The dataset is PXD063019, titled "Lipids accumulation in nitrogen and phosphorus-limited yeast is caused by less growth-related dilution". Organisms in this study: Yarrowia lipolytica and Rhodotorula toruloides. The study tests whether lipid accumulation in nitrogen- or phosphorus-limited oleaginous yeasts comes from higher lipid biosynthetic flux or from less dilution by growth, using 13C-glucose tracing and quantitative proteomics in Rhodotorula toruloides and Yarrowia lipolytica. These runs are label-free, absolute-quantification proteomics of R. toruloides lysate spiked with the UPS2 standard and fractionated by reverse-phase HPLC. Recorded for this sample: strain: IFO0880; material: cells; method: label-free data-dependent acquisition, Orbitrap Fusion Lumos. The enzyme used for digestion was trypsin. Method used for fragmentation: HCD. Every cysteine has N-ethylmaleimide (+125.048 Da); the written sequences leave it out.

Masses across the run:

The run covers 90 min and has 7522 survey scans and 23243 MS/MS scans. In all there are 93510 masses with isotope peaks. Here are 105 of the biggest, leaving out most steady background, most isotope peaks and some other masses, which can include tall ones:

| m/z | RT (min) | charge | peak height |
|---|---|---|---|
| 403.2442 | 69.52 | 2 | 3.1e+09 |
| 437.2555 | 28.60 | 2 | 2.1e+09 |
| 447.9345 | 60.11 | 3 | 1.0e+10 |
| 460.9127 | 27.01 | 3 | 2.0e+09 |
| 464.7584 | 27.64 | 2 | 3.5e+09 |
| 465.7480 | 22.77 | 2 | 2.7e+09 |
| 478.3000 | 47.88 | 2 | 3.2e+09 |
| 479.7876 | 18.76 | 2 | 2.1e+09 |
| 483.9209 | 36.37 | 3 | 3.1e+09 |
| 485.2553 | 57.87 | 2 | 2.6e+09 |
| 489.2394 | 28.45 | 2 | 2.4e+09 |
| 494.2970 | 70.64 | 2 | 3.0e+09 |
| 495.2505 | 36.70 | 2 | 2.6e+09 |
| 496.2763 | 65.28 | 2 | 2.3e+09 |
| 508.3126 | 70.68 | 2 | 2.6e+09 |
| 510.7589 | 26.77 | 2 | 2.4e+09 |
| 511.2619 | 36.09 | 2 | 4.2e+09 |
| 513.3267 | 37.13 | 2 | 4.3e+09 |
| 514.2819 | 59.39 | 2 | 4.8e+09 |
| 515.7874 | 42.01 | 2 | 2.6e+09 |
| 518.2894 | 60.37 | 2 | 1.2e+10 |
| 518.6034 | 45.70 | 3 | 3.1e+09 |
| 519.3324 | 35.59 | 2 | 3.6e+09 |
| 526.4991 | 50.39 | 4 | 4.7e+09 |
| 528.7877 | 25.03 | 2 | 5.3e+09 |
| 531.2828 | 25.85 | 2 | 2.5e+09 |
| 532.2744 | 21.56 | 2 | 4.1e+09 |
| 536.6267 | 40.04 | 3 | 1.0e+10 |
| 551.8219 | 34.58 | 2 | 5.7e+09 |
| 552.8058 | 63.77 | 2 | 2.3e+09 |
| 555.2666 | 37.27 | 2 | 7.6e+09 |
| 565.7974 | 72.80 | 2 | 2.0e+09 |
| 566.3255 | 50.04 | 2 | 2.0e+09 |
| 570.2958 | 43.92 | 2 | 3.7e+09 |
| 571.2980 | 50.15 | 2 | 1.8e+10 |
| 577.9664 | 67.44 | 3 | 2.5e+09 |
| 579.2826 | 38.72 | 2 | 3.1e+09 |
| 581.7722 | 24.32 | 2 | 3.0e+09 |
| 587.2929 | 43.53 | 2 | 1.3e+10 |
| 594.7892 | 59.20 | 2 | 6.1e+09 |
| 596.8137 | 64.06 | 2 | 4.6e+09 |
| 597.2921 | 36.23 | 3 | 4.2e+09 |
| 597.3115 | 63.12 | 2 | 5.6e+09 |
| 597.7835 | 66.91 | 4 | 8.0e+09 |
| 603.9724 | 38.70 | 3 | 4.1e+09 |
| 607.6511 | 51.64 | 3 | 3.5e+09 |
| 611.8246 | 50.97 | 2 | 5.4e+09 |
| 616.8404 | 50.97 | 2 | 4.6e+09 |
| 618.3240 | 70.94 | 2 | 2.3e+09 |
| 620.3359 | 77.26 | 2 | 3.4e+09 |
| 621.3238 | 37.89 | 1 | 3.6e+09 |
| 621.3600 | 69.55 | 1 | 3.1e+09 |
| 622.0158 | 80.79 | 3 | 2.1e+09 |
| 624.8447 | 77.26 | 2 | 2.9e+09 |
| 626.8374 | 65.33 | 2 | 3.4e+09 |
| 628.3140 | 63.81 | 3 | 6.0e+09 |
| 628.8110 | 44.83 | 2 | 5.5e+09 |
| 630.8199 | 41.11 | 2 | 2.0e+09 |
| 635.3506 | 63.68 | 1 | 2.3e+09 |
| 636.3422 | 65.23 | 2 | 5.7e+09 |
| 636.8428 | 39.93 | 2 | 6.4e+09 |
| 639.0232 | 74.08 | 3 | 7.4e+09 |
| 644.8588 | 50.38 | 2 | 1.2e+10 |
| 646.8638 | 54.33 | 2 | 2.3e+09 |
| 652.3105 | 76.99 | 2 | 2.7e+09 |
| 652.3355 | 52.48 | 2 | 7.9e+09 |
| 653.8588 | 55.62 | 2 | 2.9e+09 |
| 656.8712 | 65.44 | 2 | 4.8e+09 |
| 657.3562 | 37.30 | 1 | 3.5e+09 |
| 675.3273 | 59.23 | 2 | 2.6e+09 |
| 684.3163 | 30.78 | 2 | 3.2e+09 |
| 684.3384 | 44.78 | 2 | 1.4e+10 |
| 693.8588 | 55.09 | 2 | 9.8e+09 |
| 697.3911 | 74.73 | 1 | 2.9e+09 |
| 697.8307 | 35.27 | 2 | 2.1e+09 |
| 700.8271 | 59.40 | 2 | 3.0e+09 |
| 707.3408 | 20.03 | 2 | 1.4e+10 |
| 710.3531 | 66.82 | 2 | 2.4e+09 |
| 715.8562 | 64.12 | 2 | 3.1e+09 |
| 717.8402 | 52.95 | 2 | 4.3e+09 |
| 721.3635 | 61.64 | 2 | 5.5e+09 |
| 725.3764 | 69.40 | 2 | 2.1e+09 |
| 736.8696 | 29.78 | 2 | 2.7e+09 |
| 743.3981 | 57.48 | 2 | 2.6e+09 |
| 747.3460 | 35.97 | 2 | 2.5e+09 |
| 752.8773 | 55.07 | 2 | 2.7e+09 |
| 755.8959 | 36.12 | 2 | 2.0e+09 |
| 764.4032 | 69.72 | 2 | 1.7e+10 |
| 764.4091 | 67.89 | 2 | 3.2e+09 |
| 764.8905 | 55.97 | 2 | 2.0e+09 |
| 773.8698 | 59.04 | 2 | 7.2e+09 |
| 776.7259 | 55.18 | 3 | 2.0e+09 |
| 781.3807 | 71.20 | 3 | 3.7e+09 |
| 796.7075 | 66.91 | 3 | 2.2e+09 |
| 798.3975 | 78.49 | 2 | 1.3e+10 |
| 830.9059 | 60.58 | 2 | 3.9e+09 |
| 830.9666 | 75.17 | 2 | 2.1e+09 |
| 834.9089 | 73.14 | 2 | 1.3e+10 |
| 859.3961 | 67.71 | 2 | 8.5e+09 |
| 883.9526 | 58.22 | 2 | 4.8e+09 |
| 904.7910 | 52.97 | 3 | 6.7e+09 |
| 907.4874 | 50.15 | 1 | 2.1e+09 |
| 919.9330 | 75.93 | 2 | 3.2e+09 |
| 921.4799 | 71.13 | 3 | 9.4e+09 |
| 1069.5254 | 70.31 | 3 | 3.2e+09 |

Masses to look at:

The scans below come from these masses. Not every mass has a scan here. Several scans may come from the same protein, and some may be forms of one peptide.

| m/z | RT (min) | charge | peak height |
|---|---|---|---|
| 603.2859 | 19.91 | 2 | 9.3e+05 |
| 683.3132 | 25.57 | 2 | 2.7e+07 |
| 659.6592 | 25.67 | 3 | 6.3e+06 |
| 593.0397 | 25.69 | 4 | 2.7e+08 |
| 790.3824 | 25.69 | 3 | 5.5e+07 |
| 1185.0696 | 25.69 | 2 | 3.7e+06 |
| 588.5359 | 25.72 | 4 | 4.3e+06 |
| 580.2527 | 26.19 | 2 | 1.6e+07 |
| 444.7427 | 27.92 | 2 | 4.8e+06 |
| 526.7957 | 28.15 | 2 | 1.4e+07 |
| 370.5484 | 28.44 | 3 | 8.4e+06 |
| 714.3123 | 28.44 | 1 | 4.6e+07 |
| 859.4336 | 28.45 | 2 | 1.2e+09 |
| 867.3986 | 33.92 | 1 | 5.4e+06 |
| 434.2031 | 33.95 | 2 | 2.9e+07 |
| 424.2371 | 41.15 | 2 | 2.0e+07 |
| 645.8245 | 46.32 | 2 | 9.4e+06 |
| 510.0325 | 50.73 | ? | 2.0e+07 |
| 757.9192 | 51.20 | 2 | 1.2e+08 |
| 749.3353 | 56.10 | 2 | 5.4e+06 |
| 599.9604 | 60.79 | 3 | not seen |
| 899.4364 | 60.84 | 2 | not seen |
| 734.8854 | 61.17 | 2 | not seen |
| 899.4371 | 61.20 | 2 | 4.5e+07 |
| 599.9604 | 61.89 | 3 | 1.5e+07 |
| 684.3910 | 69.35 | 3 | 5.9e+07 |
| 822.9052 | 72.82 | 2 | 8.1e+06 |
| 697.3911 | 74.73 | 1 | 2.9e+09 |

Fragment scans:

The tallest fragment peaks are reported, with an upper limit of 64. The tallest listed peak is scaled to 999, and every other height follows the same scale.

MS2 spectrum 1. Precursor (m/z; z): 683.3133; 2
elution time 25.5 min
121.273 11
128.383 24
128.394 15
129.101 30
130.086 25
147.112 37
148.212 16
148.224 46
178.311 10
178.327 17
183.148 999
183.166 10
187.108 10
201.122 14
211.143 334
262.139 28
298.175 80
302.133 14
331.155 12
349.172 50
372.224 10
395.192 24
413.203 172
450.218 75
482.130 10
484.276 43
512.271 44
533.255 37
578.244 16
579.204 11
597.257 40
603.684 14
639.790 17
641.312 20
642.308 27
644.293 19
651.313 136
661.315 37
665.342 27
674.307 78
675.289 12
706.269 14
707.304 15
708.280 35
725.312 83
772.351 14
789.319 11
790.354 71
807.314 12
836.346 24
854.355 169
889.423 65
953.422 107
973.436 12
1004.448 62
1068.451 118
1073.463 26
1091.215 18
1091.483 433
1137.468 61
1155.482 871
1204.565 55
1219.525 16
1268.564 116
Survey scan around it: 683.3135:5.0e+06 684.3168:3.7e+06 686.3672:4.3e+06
Best candidate: PISDVEQM[+15.9949]TSDK
Estimated confidence: very high, 99%
Fragment ions: y1 +K 147.112 | y2 +D 262.139 | y3 +S 349.172 | y4 +T 450.218 | y5 +M[+15.9949] 597.257 | y6 +Q 725.312 | y7 +E 854.355 | y8 +V 953.422 | y9 +D 1068.451 | y10 +S 1155.482 | y10²⁺ 578.244 | y11 +I 1268.564 | b2 +PI 211.143 | b3 +S 298.175 | b4 +D 413.203 | b5 +V 512.271 | b6 +E 641.312 | y1-H2O 129.101 | y1-NH3 130.086 | y5-CH4SO 533.255 | y6-CH4SO 661.315 | y6-H2O 707.304 | y6-NH3 708.280 | y7-CH4SO 790.354 | y7-H2O 836.346 | y8-CH4SO 889.423 | y9-CH4SO 1004.448 | y10-CH4SO 1091.483 | y10-H2O 1137.468 | y11-CH4SO 1204.565 | b4-H2O 395.192 | a2 183.148 | a5 484.276 | p-CH4SO²⁺ 651.313 | p-H2O²⁺ 674.307 | int. IS 201.122 | int. SDV 302.133

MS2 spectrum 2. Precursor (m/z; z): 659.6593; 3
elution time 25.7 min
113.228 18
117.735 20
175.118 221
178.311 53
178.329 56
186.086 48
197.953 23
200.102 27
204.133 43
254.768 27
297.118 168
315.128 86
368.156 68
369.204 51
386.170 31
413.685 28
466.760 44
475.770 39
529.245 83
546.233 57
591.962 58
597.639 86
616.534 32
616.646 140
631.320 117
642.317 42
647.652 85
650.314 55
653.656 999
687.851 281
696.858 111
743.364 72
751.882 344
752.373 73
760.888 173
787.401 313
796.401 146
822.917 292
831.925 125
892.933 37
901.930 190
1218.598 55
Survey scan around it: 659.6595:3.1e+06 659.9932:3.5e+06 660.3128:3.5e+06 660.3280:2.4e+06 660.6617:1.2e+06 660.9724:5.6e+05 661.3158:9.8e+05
Best candidate: EGQAAQGGAAGEGRPPRPDR
Estimated confidence: high, 90%
Fragment ions: y1 +R 175.118 | y6²⁺ 369.204 | y8²⁺ +GR 475.770 | y14²⁺ 696.858 | y15²⁺ +Q 760.888 | y16²⁺ +A 796.401 | y17²⁺ +A 831.925 | y18³⁺ +Q 597.639 | y19³⁺ +G 616.646 | b3 +EGQ 315.128 | b4 +A 386.170 | b19²⁺ 901.930 | y8-H2O²⁺ 466.760 | y12-NH3²⁺ 631.320 | y14-H2O²⁺ 687.851 | y15-H2O²⁺ 751.882 | y15-NH3²⁺ 752.373 | y16-H2O²⁺ 787.401 | y17-H2O²⁺ 822.917 | b3-H2O 297.118 | b4-H2O 368.156 | b19-H2O²⁺ 892.933 | p-H2O³⁺ 653.656 | int. GQ 186.086 | int. QA 200.102

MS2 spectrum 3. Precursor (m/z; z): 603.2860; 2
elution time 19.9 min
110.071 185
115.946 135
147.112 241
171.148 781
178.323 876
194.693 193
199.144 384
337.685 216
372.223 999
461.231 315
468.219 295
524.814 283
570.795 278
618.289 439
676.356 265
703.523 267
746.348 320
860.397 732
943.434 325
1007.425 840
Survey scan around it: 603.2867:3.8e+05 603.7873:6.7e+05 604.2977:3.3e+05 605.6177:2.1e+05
Best candidate: VVM[+15.9949]NQMDPQK
Estimated confidence: very high, 99%
Fragment ions: y1 +K 147.112 | y3 +PQ 372.223 | y5 +MD 618.289 | y6 +Q 746.348 | y7 +N 860.397 | y8 +M[+15.9949] 1007.425 | b2 +VV 199.144 | a2 171.148

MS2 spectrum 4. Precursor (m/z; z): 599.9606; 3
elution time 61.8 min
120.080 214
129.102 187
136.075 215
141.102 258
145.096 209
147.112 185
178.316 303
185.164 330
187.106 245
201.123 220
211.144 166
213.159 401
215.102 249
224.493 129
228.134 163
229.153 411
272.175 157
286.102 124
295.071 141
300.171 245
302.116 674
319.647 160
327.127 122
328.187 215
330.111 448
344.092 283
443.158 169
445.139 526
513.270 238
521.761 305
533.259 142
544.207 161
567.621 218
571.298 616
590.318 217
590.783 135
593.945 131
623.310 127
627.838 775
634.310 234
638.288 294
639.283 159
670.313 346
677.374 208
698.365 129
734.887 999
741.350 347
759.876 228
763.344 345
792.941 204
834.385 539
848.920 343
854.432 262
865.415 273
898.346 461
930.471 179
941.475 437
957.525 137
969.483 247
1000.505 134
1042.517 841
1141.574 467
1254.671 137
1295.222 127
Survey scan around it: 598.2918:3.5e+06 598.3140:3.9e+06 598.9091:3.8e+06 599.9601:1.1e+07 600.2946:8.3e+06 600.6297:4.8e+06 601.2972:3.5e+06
Best candidate: TCDVIVTSLAHDEAAK
Estimated confidence: very high, 99%
Fragment ions: y1 +K 147.112 | y3²⁺ +AA 145.096 | y5 +DE 533.259 | y6 +H 670.313 | y7 +A 741.350 | y8 +L 854.432 | y9 +S 941.475 | y10 +T 1042.517 | y10²⁺ 521.761 | y11 +V 1141.574 | y11²⁺ 571.298 | y12 +I 1254.671 | y12²⁺ 627.838 | y13²⁺ +V 677.374 | y14²⁺ +D 734.887 | y15²⁺ +C 848.920 | b2 +TC 330.111 | b3 +D 445.139 | b4 +V 544.207 | y1-H2O 129.102 | y2-NH3 201.123 | b5-H2O 639.283 | a2 302.116 | int. VI-CO 185.164 | int. DV-CO 187.106 | int. VI 213.159 | int. DV 215.102 | int. DVI 328.187 | int. CD 344.092 | int. CDV 443.158

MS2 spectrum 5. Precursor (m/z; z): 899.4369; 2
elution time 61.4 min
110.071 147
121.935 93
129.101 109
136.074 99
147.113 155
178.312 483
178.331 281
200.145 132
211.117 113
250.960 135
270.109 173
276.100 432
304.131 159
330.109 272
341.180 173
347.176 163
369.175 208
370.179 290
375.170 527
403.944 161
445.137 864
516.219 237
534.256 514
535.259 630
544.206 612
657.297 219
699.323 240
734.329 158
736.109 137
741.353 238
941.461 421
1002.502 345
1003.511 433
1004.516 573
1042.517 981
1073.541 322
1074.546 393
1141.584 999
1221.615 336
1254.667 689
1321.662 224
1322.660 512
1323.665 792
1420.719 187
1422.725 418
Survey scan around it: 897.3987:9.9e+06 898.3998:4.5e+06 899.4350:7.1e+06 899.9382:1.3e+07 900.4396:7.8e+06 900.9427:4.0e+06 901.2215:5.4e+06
The same neutral mass as scan 4, in a different charge state and at about the same time. The peaks in common include scan 4's b3, b4, y1, y7, y9, y10, y11 and y12.
Best candidate: TCDVIVTSLAHDEAAK
Estimated confidence: very high, 99%
Fragment ions: y1 +K 147.113 | y7 741.353 | y9 +SL 941.461 | y10 +T 1042.517 | y11 +V 1141.584 | y12 +I 1254.667 | b2 +TC 330.109 | b3 +D 445.137 | b4 +V 544.206 | b5 +I 657.297 | y1-H2O 129.101 | imm H 110.071

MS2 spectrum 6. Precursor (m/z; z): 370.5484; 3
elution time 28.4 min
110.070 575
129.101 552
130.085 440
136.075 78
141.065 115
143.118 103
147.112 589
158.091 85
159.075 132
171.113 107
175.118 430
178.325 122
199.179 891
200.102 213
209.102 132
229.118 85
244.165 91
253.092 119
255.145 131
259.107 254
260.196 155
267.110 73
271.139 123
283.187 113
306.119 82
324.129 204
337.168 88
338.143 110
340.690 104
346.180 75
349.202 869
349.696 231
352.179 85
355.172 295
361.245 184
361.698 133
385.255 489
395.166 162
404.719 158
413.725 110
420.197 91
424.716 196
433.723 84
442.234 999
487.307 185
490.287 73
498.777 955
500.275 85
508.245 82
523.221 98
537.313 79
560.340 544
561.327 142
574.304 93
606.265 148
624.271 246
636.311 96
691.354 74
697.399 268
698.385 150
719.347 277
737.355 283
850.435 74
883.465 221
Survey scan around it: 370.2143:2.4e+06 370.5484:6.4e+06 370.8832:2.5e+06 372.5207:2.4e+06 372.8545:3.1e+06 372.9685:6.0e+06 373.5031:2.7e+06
Best candidate: LLGQHAQ[+0.9840]TLK
Estimated confidence: low, 60%
Other contenders: LLGQ[+0.9840]HAQTLK - low, 40%
These differ only in where the modification sits.
Fragment ions (top candidate): y1 +K 147.112 | y2 +L 260.196 | y3 +T 361.245 | y4 +Q[+0.9840] 490.287 | y5 +A 561.327 | y6 +H 698.385 | y6²⁺ 349.696 | y7²⁺ +Q 413.725 | y8 +G 883.465 | y8²⁺ 442.234 | y9²⁺ +L 498.777 | b8 850.435 | y1-H2O 129.101 | y1-NH3 130.085 | y6-H2O²⁺ 340.690 | y7-H2O²⁺ 404.719 | y8-NH3²⁺ 433.723 | a2 199.179 | int. LG-CO 143.118 | int. LG 171.113 | int. HA 209.102 | imm H 110.070

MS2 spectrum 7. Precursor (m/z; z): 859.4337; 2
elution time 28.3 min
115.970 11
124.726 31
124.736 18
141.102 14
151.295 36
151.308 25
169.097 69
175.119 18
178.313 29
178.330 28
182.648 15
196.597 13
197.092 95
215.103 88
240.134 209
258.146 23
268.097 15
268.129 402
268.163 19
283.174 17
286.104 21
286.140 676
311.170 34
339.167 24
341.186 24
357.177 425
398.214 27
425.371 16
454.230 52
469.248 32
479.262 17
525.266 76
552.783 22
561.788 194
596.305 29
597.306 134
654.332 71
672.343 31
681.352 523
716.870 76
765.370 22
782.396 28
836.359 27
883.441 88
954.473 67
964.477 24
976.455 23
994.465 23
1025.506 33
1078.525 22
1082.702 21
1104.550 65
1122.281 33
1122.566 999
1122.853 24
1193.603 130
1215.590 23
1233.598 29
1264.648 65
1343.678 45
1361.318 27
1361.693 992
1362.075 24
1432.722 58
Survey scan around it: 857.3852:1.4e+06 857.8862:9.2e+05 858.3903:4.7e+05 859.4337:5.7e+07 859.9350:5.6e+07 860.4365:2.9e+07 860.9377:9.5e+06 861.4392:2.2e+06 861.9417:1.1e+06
Best candidate: [+42.0106]-ATAAPAAPAATQGQAGGHK
Estimated confidence: very high, 99%
Fragment ions: y4 398.214 | y5 +A 469.248 | y6 +Q 597.306 | y7 +G 654.332 | y8 +Q 782.396 | y9 +T 883.441 | y10 +A 954.473 | y11 +A 1025.506 | y12 +P 1122.566 | y12²⁺ 561.788 | y13 +A 1193.603 | y14 +A 1264.648 | y15 +P 1361.693 | y15²⁺ 681.352 | y16 +A 1432.722 | y16²⁺ 716.870 | b2 +[+42.0106]-AT 215.103 | b3 +A 286.140 | b4 +A 357.177 | b5 +P 454.230 | b6 +A 525.266 | b7 +A 596.305 | y8-NH3 765.370 | y12-H2O²⁺ 552.783 | y15-H2O 1343.678 | y15-H2O²⁺ 672.343 | b2-H2O 197.092 | b3-H2O 268.129 | b4-H2O 339.167 | a3 258.146 | int. AP-CO 141.102 | int. AP 169.097 | int. AAP 240.134 | int. AAPA 311.170 | int. PAAPAA 479.262

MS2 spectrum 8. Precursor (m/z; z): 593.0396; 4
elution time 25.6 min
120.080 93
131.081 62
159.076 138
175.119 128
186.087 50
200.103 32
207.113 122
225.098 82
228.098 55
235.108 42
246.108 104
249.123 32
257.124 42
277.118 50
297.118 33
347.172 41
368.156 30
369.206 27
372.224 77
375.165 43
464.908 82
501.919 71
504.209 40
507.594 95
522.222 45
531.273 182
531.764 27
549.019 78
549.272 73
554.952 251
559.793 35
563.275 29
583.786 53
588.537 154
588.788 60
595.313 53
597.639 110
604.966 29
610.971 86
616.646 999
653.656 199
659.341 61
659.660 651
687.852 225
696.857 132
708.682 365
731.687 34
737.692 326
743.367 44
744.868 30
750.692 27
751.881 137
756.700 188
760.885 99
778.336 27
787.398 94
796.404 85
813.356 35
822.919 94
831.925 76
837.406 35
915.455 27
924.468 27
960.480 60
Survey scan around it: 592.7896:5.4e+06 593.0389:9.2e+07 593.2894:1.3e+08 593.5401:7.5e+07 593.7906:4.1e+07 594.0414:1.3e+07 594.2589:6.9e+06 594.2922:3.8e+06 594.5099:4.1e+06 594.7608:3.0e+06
Compared with scan 2, the neutral mass is about 392.17 Da heavier. The two peak together, so the shorter may have broken off the longer in the ion source. Shared peaks include scan 2's y1, y6²⁺, y14²⁺, y15²⁺, y16²⁺, y17²⁺, y18³⁺ and y19³⁺. Moved by the same mass: that scan's b4 to 778.336 (b8 here).
Best candidate: TGSFEGQAAQGGAAGEGRPPRPDR
Estimated confidence: very high, 99%
Fragment ions: y1 +R 175.119 | y6²⁺ 369.206 | y14²⁺ 696.857 | y14³⁺ 464.908 | y15²⁺ +Q 760.885 | y15³⁺ 507.594 | y16²⁺ +A 796.404 | y16³⁺ 531.273 | y17²⁺ +A 831.925 | y17³⁺ 554.952 | y18³⁺ +Q 597.639 | y19²⁺ +G 924.468 | y19³⁺ 616.646 | y20³⁺ +E 659.660 | y21³⁺ +F 708.682 | y21⁴⁺ 531.764 | y22³⁺ +S 737.692 | y23³⁺ +G 756.700 | b2 +TG 159.076 | b3 +S 246.108 | b5 +FE 522.222 | b8 +GQA 778.336 | y10-H2O²⁺ 559.793 | y11-H2O²⁺ 595.313 | y13-H2O²⁺ 659.341 | y14-H2O²⁺ 687.852 | y15-H2O²⁺ 751.881 | y16-H2O²⁺ 787.398 | y17-H2O²⁺ 822.919 | y19-H2O²⁺ 915.455 | b3-H2O 228.098 | b4-H2O 375.165 | b5-H2O 504.209 | a2 131.081 | p-H2O⁴⁺ 588.537 | p-NH3⁴⁺ 588.788 | int. GQ 186.087 | int. QA 200.103 | int. SF-CO 207.113 | int. SF 235.108 | int. FE-CO 249.123 | int. GQA 257.124 | int. FE 277.118 | imm F 120.080

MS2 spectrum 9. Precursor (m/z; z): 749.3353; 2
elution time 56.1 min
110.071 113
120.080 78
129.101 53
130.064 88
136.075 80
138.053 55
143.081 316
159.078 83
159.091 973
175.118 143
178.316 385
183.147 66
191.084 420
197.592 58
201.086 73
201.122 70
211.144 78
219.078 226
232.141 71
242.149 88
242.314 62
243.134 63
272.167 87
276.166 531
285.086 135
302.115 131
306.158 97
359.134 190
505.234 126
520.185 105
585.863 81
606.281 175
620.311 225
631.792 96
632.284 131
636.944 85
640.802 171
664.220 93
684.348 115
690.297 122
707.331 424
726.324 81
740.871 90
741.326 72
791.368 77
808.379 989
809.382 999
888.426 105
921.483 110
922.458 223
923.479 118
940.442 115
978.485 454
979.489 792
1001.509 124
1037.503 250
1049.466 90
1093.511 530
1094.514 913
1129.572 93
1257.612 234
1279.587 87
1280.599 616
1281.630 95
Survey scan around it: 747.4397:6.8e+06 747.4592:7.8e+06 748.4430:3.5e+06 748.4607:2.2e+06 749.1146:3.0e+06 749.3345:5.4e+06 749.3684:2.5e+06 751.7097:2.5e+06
Best candidate: SMWDGLTTTNDTR
Estimated confidence: very high, 99%
Fragment ions: y1 +R 175.118 | y2 +T 276.166 | y4 +ND 505.234 | y5 +T 606.281 | y6 +T 707.331 | y7 +T 808.379 | y9 +GL 978.485 | y10 +D 1093.511 | y11 +W 1279.587 | b2 +SM 219.078 | b4 +WD 520.185 | b6 +GL 690.297 | a2 191.084 | int. WDG 359.134 | imm W 159.091 | y7 iso1 809.382

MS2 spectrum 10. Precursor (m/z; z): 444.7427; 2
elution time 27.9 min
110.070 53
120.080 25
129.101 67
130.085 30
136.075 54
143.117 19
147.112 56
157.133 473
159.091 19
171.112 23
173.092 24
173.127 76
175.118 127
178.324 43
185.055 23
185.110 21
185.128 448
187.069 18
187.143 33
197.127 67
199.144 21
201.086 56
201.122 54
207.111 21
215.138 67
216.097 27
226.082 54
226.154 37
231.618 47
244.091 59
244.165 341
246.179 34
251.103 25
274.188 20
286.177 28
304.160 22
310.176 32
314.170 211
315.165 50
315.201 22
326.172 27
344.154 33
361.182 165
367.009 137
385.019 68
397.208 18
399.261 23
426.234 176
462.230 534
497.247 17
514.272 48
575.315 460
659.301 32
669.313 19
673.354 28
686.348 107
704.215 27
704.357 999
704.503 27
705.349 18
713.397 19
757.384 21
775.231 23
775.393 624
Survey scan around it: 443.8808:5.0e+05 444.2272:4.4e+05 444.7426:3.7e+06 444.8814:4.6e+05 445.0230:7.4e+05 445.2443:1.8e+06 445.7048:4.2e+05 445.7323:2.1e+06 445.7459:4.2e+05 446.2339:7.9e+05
Best candidate: LAEITGER
Estimated confidence: very high, 99%
Fragment ions: y1 +R 175.118 | y2 +E 304.160 | y3 +G 361.182 | y4 +T 462.230 | y4²⁺ 231.618 | y5 +I 575.315 | y6 +E 704.357 | y7 +A 775.393 | b2 +LA 185.128 | b3 +E 314.170 | y3-NH3 344.154 | y6-H2O 686.348 | y7-H2O 757.384 | a2 157.133 | a3 286.177 | int. AE-CO 173.092 | int. GE 187.069 | int. IT-CO 187.143 | int. IT-H2O 197.127 | int. AE 201.086 | int. IT 215.138

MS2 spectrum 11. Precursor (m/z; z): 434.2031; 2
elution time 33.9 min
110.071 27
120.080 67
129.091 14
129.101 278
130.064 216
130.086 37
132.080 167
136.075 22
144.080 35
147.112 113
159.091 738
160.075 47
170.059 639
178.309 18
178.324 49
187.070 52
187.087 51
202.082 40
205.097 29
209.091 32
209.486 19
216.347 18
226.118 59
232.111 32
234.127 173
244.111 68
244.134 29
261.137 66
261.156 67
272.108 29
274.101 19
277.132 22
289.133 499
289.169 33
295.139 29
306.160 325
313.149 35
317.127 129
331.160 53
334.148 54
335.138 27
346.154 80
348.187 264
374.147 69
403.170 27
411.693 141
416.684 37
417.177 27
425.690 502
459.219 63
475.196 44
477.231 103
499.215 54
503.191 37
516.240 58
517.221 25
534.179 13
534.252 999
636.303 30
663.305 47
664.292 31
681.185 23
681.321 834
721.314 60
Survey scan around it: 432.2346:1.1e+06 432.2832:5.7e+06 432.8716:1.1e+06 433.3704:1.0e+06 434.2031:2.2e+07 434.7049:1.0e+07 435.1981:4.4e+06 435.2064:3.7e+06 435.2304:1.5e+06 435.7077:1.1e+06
Best candidate: WFGESNK
Estimated confidence: very high, 99%
Fragment ions: y1 +K 147.112 | y2 +N 261.156 | y3 +S 348.187 | y4 +E 477.231 | y5 +G 534.252 | y6 +F 681.321 | y1-H2O 129.101 | y1-NH3 130.086 | y3-NH3 331.160 | y4-H2O 459.219 | y5-H2O 516.240 | y5-NH3 517.221 | y6-H2O 663.305 | y6-NH3 664.292 | a2 306.160 | p-NH3²⁺ 425.690 | int. GE 187.070 | int. SN 202.082 | int. FG 205.097 | int. GES 274.101 | imm F 120.080 | imm W 159.091

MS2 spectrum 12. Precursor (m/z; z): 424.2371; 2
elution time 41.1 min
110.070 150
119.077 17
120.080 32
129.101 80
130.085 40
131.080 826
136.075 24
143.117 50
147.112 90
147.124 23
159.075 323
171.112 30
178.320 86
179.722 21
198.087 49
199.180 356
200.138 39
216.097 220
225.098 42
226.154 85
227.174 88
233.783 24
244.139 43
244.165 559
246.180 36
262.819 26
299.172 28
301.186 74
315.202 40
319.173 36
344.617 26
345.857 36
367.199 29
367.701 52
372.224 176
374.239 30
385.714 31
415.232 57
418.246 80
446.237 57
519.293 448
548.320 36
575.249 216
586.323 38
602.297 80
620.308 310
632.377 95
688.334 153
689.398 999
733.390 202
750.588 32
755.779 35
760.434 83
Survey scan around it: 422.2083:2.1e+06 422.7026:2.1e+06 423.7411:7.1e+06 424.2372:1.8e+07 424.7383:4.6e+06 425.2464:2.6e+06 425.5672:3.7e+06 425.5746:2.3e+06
Best candidate: SAGLFGAPK
Estimated confidence: very high, 99%
Fragment ions: y1 +K 147.112 | y2 +P 244.165 | y3 +A 315.202 | y4 +G 372.224 | y5 +F 519.293 | y6 +L 632.377 | y7 +G 689.398 | y8 +A 760.434 | b2 +SA 159.075 | b3 +G 216.097 | y1-H2O 129.101 | y1-NH3 130.085 | y2-H2O 226.154 | b3-H2O 198.087 | a2 131.080 | p-H2O²⁺ 415.232 | int. GL-CO 143.117 | int. GL 171.112 | imm F 120.080

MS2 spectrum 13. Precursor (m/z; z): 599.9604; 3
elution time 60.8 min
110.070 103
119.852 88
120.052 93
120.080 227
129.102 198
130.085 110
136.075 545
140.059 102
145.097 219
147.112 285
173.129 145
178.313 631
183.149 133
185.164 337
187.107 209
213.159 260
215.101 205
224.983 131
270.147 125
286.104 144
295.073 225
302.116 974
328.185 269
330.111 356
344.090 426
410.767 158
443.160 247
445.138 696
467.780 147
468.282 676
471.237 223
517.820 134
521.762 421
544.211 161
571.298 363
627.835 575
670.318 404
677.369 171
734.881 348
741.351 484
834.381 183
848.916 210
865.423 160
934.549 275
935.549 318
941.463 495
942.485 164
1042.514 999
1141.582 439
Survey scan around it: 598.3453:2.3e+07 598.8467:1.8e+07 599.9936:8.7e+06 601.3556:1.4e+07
The same neutral mass as scan 5, in a different charge state. Recurring here: that scan's b2, b3, b4, y1, y7, y9, y10 and y11.
Best candidate: TCDVIVTSLAHDEAAK
Estimated confidence: very high, 99%
Fragment ions: y1 +K 147.112 | y3²⁺ +AA 145.097 | y6 +HDE 670.318 | y7 +A 741.351 | y9 +SL 941.463 | y9²⁺ 471.237 | y10 +T 1042.514 | y10²⁺ 521.762 | y11 +V 1141.582 | y11²⁺ 571.298 | y12²⁺ +I 627.835 | y13²⁺ +V 677.369 | y14²⁺ +D 734.881 | y15²⁺ +C 848.916 | b2 +TC 330.111 | b3 +D 445.138 | b4 +V 544.211 | y1-H2O 129.102 | y1-NH3 130.085 | a2 302.116 | int. VI-CO 185.164 | int. DV-CO 187.107 | int. VI 213.159 | int. DV 215.101 | int. DVI 328.185 | int. CD 344.090 | int. CDV 443.160 | imm H 110.070

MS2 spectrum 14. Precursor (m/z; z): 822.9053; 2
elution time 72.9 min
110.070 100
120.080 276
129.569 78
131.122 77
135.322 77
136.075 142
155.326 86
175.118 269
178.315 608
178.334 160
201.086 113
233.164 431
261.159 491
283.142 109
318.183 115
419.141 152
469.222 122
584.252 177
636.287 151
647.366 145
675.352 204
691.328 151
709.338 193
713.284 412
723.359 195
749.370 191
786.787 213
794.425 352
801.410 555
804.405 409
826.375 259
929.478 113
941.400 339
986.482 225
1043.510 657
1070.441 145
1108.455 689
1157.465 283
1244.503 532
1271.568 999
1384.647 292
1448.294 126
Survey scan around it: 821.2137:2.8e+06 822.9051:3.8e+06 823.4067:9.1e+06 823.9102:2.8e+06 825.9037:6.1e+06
Best candidate: FLICGGGAPEIEASR
Estimated confidence: very high, 99%
Fragment ions: y1 +R 175.118 | y7 801.410 | y9 +GA 929.478 | y10 +G 986.482 | y11 +G 1043.510 | y12 +C 1271.568 | y12²⁺ 636.287 | y13 +I 1384.647 | y14²⁺ +L 749.370 | b2 +FL 261.159 | a2 233.164 | int. EA 201.086 | int. GGAP 283.142 | imm F 120.080

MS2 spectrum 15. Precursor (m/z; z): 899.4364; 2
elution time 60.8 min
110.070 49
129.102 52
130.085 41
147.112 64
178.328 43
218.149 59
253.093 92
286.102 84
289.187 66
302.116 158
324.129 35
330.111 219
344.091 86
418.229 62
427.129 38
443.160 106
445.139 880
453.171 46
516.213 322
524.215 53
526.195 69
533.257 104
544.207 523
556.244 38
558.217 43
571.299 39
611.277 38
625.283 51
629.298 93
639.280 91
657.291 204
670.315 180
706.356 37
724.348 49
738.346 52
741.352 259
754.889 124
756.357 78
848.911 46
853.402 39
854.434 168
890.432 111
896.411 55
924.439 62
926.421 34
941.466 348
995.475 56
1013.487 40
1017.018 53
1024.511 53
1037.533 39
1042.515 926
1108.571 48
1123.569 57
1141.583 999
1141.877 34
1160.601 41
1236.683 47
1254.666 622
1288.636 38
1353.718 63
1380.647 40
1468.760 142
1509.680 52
The same precursor as scan 5. Shared peaks include that scan's b4, b5, y1, y7, y9, y10, y11 and y12.
Best candidate: TCDVIVTSLAHDEAAK
Estimated confidence: very high, 99%
Fragment ions: y1 +K 147.112 | y2 +A 218.149 | y3 +A 289.187 | y4 +E 418.229 | y5 +D 533.257 | y6 +H 670.315 | y7 +A 741.352 | y8 +L 854.434 | y9 +S 941.466 | y10 +T 1042.515 | y11 +V 1141.583 | y11²⁺ 571.299 | y12 +I 1254.666 | y14 +DV 1468.760 | y15²⁺ +C 848.911 | b2 +TC 330.111 | b3 +D 445.139 | b4 +V 544.207 | b5 +I 657.291 | b6 +V 756.357 | b12 1380.647 | b13 +E 1509.680 | y1-H2O 129.102 | y1-NH3 130.085 | y9-NH3 924.439 | y10-H2O 1024.511 | y11-H2O 1123.569 | b3-H2O 427.129 | b4-H2O 526.195 | b5-H2O 639.280 | b6-H2O 738.346 | b8-H2O 926.421 | a2 302.116 | a4 516.213 | a5 629.298 | p-H2O²⁺ 890.432 | int. HD 253.093 | int. AHD 324.129 | int. CD 344.091 | int. CDV 443.160 | int. AHDE 453.171 | int. CDVI 556.244 | imm H 110.070

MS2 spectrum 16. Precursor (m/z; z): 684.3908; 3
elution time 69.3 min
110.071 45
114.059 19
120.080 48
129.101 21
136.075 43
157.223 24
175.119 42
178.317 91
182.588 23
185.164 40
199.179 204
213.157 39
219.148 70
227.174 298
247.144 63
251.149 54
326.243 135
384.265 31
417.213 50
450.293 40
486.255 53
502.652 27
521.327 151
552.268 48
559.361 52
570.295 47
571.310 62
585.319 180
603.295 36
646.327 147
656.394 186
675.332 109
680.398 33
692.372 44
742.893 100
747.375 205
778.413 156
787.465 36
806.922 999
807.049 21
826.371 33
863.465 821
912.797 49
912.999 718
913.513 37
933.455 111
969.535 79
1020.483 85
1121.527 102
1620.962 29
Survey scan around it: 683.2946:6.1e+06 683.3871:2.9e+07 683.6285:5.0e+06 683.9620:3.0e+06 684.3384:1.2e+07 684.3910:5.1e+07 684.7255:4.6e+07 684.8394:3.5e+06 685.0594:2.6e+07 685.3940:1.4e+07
Best candidate: ILVLGATNRPNDIDSAILR
Estimated confidence: very high, 99%
Fragment ions: y1 +R 175.119 | y5 559.361 | y7 +ID 787.465 | y12²⁺ 692.372 | y13²⁺ +T 742.893 | y14²⁺ +A 778.413 | y15²⁺ +G 806.922 | y16²⁺ +L 863.465 | y17²⁺ +V 912.999 | y18²⁺ +L 969.535 | b2 +IL 227.174 | b3 +V 326.243 | a2 199.179 | int. LV-CO 185.164 | int. LV 213.157
Likely also present: VFTSWTGGGAAASR, charge 2, m/z 684.34; its peaks: b2 247.144 | y8 646.327 | y9 747.375 | y10 933.455 | y11 1020.483 | y12 1121.527

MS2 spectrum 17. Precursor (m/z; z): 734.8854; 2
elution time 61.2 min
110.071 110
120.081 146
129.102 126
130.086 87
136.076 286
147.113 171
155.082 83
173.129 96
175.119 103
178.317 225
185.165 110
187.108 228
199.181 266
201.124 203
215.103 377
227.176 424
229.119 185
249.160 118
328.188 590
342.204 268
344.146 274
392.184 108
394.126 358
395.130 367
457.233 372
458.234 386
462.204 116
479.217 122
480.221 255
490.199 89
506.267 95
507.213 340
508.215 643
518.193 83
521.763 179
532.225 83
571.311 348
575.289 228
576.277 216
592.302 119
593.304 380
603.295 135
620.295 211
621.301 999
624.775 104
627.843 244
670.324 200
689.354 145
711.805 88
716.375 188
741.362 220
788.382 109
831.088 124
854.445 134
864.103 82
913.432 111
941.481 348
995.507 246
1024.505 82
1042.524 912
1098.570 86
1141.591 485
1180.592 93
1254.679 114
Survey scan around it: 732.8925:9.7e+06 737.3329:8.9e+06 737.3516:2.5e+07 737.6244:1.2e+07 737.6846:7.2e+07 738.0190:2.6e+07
Compared with scan 15, this peptide measures about 329.10 Da lighter. Recurring here: scan 15's y6, y7, y8, y9, y10, y11, y11²⁺ and y12. Shifted by that mass: that scan's b4 to 215.103 (b2 here), b5 to 328.188 (b3 here), b13 to 1180.592 (b11 here).
Best candidate: DVIVTSLAHDEAAK
Estimated confidence: very high, 99%
Fragment ions: y1 +K 147.113 | y6 670.324 | y7 +A 741.362 | y8 +L 854.445 | y9 +S 941.481 | y10 +T 1042.524 | y10²⁺ 521.763 | y11 +V 1141.591 | y11²⁺ 571.311 | y12 +I 1254.679 | y12²⁺ 627.843 | b2 +DV 215.103 | b3 +I 328.188 | b11 1180.592 | y1-H2O 129.102 | y1-NH3 130.086 | y2-NH3 201.124 | y10-H2O 1024.505 | a2 187.108 | imm H 110.071

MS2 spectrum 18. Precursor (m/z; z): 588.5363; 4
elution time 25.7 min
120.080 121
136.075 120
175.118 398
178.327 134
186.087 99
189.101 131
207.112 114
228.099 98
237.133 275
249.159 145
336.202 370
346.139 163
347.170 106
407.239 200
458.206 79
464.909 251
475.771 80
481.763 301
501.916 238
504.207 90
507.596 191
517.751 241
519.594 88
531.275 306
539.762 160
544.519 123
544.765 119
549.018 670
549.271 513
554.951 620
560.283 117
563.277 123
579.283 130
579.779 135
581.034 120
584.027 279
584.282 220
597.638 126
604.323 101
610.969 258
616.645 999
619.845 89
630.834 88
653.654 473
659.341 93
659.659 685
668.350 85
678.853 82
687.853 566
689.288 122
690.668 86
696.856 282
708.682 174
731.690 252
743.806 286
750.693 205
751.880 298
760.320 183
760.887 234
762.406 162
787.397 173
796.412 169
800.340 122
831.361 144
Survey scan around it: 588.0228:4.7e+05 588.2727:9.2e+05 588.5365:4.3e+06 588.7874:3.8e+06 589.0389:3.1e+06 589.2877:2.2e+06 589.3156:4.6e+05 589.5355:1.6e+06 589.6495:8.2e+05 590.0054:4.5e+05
Best candidate: TGSFEGQAAQGGAAGE[-18.0106]GRPPRPDR
Estimated confidence: low, 45%
Other contenders: T[-18.0106]GSFEGQAAQGGAAGEGRPPRPDR - very low, 15%; TGSFEGQAAQGGAAGEGRPPRPD[-18.0106]R - very low, 10%; TGS[-18.0106]FEGQAAQGGAAGEGRPPRPDR - very low, 5%
These differ only in where the modification sits.
Fragment ions (top candidate): y1 +R 175.118 | y8²⁺ 475.771 | y9²⁺ +E[-18.0106] 531.275 | y12²⁺ +AAG 630.834 | y13²⁺ +G 659.341 | y14²⁺ +G 687.853 | y15²⁺ +Q 751.880 | y16²⁺ +A 787.397 | y20³⁺ 653.654 | y22³⁺ +SF 731.690 | y22⁴⁺ 549.018 | y23³⁺ +G 750.693 | y23⁴⁺ 563.277 | y14-H2O²⁺ 678.853 | b3-H2O 228.099 | b5-H2O 504.207 | b7-H2O 689.288 | b8-H2O 760.320 | b9-H2O 831.361 | p-H2O⁴⁺ 584.027 | p-NH3⁴⁺ 584.282 | int. GGA 186.087 | imm F 120.080 | y22⁴⁺ iso1 549.271

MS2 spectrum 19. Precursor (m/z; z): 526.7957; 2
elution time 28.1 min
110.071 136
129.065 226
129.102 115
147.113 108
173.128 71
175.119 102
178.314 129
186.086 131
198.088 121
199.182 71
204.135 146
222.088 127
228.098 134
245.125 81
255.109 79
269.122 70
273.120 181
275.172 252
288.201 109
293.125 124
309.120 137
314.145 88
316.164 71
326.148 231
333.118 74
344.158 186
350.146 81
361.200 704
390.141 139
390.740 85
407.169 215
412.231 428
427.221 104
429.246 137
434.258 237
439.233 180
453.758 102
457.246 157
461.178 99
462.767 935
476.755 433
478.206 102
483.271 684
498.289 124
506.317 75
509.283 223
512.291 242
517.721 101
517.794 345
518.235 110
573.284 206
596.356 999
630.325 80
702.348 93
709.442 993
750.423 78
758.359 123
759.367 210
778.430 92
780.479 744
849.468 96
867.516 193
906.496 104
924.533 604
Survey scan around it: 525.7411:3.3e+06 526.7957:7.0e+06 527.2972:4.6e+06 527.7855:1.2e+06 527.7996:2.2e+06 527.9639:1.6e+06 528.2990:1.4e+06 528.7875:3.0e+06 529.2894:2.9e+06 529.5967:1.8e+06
Best candidate: GAGSALLAHAGK
Estimated confidence: very high, 99%
Fragment ions: y1 +K 147.113 | y2 +G 204.135 | y3 +A 275.172 | y4 +H 412.231 | y5 +A 483.271 | y6 +L 596.356 | y7 +L 709.442 | y8 +A 780.479 | y8²⁺ 390.740 | y9 +S 867.516 | y9²⁺ 434.258 | y10 +G 924.533 | y10²⁺ 462.767 | y11²⁺ +A 498.289 | b2 +GA 129.065 | b3 +G 186.086 | b4 +S 273.120 | b5 +A 344.158 | b6 +L 457.246 | b9 +LAH 778.430 | b10 +A 849.468 | b11 +G 906.496 | y1-H2O 129.102 | y10-H2O²⁺ 453.758 | b4-H2O 255.109 | b5-H2O 326.148 | b6-H2O 439.233 | a4 245.125 | a5 316.164 | a6 429.246 | p-H2O²⁺ 517.794 | imm H 110.071

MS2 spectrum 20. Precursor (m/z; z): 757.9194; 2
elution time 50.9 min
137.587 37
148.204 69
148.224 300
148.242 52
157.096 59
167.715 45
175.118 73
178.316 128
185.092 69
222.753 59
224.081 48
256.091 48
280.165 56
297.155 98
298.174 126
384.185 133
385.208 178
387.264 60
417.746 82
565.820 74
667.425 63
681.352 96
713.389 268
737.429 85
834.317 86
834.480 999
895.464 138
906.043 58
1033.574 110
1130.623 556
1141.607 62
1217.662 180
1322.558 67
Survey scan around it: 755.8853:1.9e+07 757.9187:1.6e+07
Best candidate: SPISPAQPPPLSAPR
Estimated confidence: very high, 99%
Fragment ions: y1 +R 175.118 | y7 737.429 | y8 +P 834.480 | y8²⁺ 417.746 | y10 +AQ 1033.574 | y11 +P 1130.623 | y11²⁺ 565.820 | y12 +S 1217.662 | b2 +SP 185.092 | b3 +I 298.174 | b4 +S 385.208 | b7 +PAQ 681.352 | b3-H2O 280.165 | a2 157.096 | int. PAQ 297.155 | int. SPAQ 384.185

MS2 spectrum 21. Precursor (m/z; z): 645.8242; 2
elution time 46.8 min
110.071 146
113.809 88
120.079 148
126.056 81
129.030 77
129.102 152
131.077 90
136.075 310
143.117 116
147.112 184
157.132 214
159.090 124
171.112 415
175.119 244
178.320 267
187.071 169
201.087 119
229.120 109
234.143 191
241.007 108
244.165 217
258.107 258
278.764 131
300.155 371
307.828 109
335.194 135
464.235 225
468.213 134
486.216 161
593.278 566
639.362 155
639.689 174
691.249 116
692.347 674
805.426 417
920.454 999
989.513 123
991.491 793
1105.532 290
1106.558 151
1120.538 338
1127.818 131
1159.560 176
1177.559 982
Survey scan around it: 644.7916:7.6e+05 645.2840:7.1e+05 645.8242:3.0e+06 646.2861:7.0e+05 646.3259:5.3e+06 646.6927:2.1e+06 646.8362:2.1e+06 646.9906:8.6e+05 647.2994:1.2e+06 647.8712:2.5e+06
Best candidate: LGEADLVEETSK
Estimated confidence: low, 50%
Other contenders: LGEADIVEETSK - low, 50%
The I/L forms fit the peaks equally well.
Fragment ions (top candidate): y1 +K 147.112 | y2 +S 234.143 | y3 +T 335.194 | y4 +E 464.235 | y5 +E 593.278 | y6 +V 692.347 | y7 +L 805.426 | y8 +D 920.454 | y9 +A 991.491 | y10 +E 1120.538 | y11 +G 1177.559 | b2 +LG 171.112 | b3 +E 300.155 | b5 +AD 486.216 | y1-H2O 129.102 | y11-H2O 1159.560 | b5-H2O 468.213 | a2 143.117 | int. GE 187.071 | int. EA 201.087 | int. DL 229.120 | int. GEA 258.107

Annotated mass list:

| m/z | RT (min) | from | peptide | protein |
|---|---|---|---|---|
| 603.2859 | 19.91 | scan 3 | VVM[+15.9949]NQMDPQK | RHTO0S09e02828g1_1 (A0A061BBM6) |
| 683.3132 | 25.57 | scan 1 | PISDVEQM[+15.9949]TSDK | T-complex protein 1 subunit delta (A0A0K3CG38) |
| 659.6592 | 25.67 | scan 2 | EGQAAQGGAAGEGRPPRPDR | FGENESH: predicted gene_6.413 protein (A0A0K3CGG2) |
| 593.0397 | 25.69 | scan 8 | TGSFEGQAAQGGAAGEGRPPRPDR | FGENESH: predicted gene_6.413 protein (A0A0K3CGG2) |
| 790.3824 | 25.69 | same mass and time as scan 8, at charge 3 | TGSFEGQAAQGGAAGEGRPPRPDR | FGENESH: predicted gene_6.413 protein (A0A0K3CGG2) |
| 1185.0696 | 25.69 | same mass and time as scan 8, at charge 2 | TGSFEGQAAQGGAAGEGRPPRPDR | FGENESH: predicted gene_6.413 protein (A0A0K3CGG2) |
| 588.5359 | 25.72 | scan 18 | TGSFEGQAAQGGAAGE[-18.0106]GRPPRPDR (only a guess) | FGENESH: predicted gene_6.413 protein (A0A0K3CGG2), if the peptide is right |
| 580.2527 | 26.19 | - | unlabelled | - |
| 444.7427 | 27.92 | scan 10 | LAEITGER | FGENESH: predicted gene_6.413 protein (A0A0K3CGG2) |
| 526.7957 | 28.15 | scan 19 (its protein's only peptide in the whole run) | GAGSALLAHAGK | tRNA-dihydrouridine(47) synthase [NAD(P)(+)] (A0A0K3CR54) (rests on one peptide) |
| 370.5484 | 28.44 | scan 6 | LLGQHAQ[+0.9840]TLK (site uncertain) | T-complex protein 1 subunit delta (A0A0K3CG38) |
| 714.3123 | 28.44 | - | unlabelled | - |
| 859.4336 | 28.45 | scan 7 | [+42.0106]-ATAAPAAPAATQGQAGGHK | T-complex protein 1 subunit delta (A0A0K3CG38) |
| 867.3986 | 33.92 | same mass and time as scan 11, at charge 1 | WFGESNK | RHTO0S09e02828g1_1 (A0A061BBM6) |
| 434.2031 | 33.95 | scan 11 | WFGESNK | RHTO0S09e02828g1_1 (A0A061BBM6) |
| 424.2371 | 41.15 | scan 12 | SAGLFGAPK | RHTO0S09e02828g1_1 (A0A061BBM6) |
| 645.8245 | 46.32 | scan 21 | LGEADLVEETSK (I or L uncertain) | T-complex protein 1 subunit delta (A0A0K3CG38) |
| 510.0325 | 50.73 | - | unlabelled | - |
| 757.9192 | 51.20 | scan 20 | SPISPAQPPPLSAPR | FGENESH: predicted gene_6.413 protein (A0A0K3CGG2) |
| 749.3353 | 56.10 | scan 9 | SMWDGLTTTNDTR | RHTO0S09e02828g1_1 (A0A061BBM6) |
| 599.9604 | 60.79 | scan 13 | TCDVIVTSLAHDEAAK | NAD(P)-binding protein (A0A2T0A4L0) |
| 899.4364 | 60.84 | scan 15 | TCDVIVTSLAHDEAAK | NAD(P)-binding protein (A0A2T0A4L0) |
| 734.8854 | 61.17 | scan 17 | DVIVTSLAHDEAAK | NAD(P)-binding protein (A0A2T0A4L0) |
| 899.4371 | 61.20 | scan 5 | TCDVIVTSLAHDEAAK | NAD(P)-binding protein (A0A2T0A4L0) |
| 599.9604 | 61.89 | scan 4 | TCDVIVTSLAHDEAAK | NAD(P)-binding protein (A0A2T0A4L0) |
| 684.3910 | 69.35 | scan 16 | ILVLGATNRPNDIDSAILR | RHTO0S09e02828g1_1 (A0A061BBM6) |
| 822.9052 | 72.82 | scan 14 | FLICGGGAPEIEASR | T-complex protein 1 subunit delta (A0A0K3CG38) |
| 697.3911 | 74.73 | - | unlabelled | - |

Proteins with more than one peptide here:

- Scans 1, 6, 7, 14 and 21: 5 peptides of T-complex protein 1 subunit delta (FGENESH: predicted gene_7.144, A0A0K3CG38). These scans cover residues 2-20, 344-367 and 420-444 of its 539 residues.
- Scans 2, 8, 10 and 20: 4 peptides of FGENESH: predicted gene_6.413 protein (FGENESH: predicted gene_6.413, A0A0K3CGG2). These scans cover residues 39-53, 483-490 and 1086-1109 of its 1161 residues. Scan 18 may belong here too.
- Scans 3, 9, 11, 12 and 16: 5 peptides of RHTO0S09e02828g1_1 (RHTO0S_09e02828g, A0A061BBM6). These scans cover residues 30-39, 116-124, 163-169 and 215-246 of its 362 residues.
- Scans 4, 5, 13, 15 and 17: 2 peptides of NAD(P)-binding protein (AAT19DRAFT_15698, A0A2T0A4L0). These scans cover residues 66-81 of its 347 residues.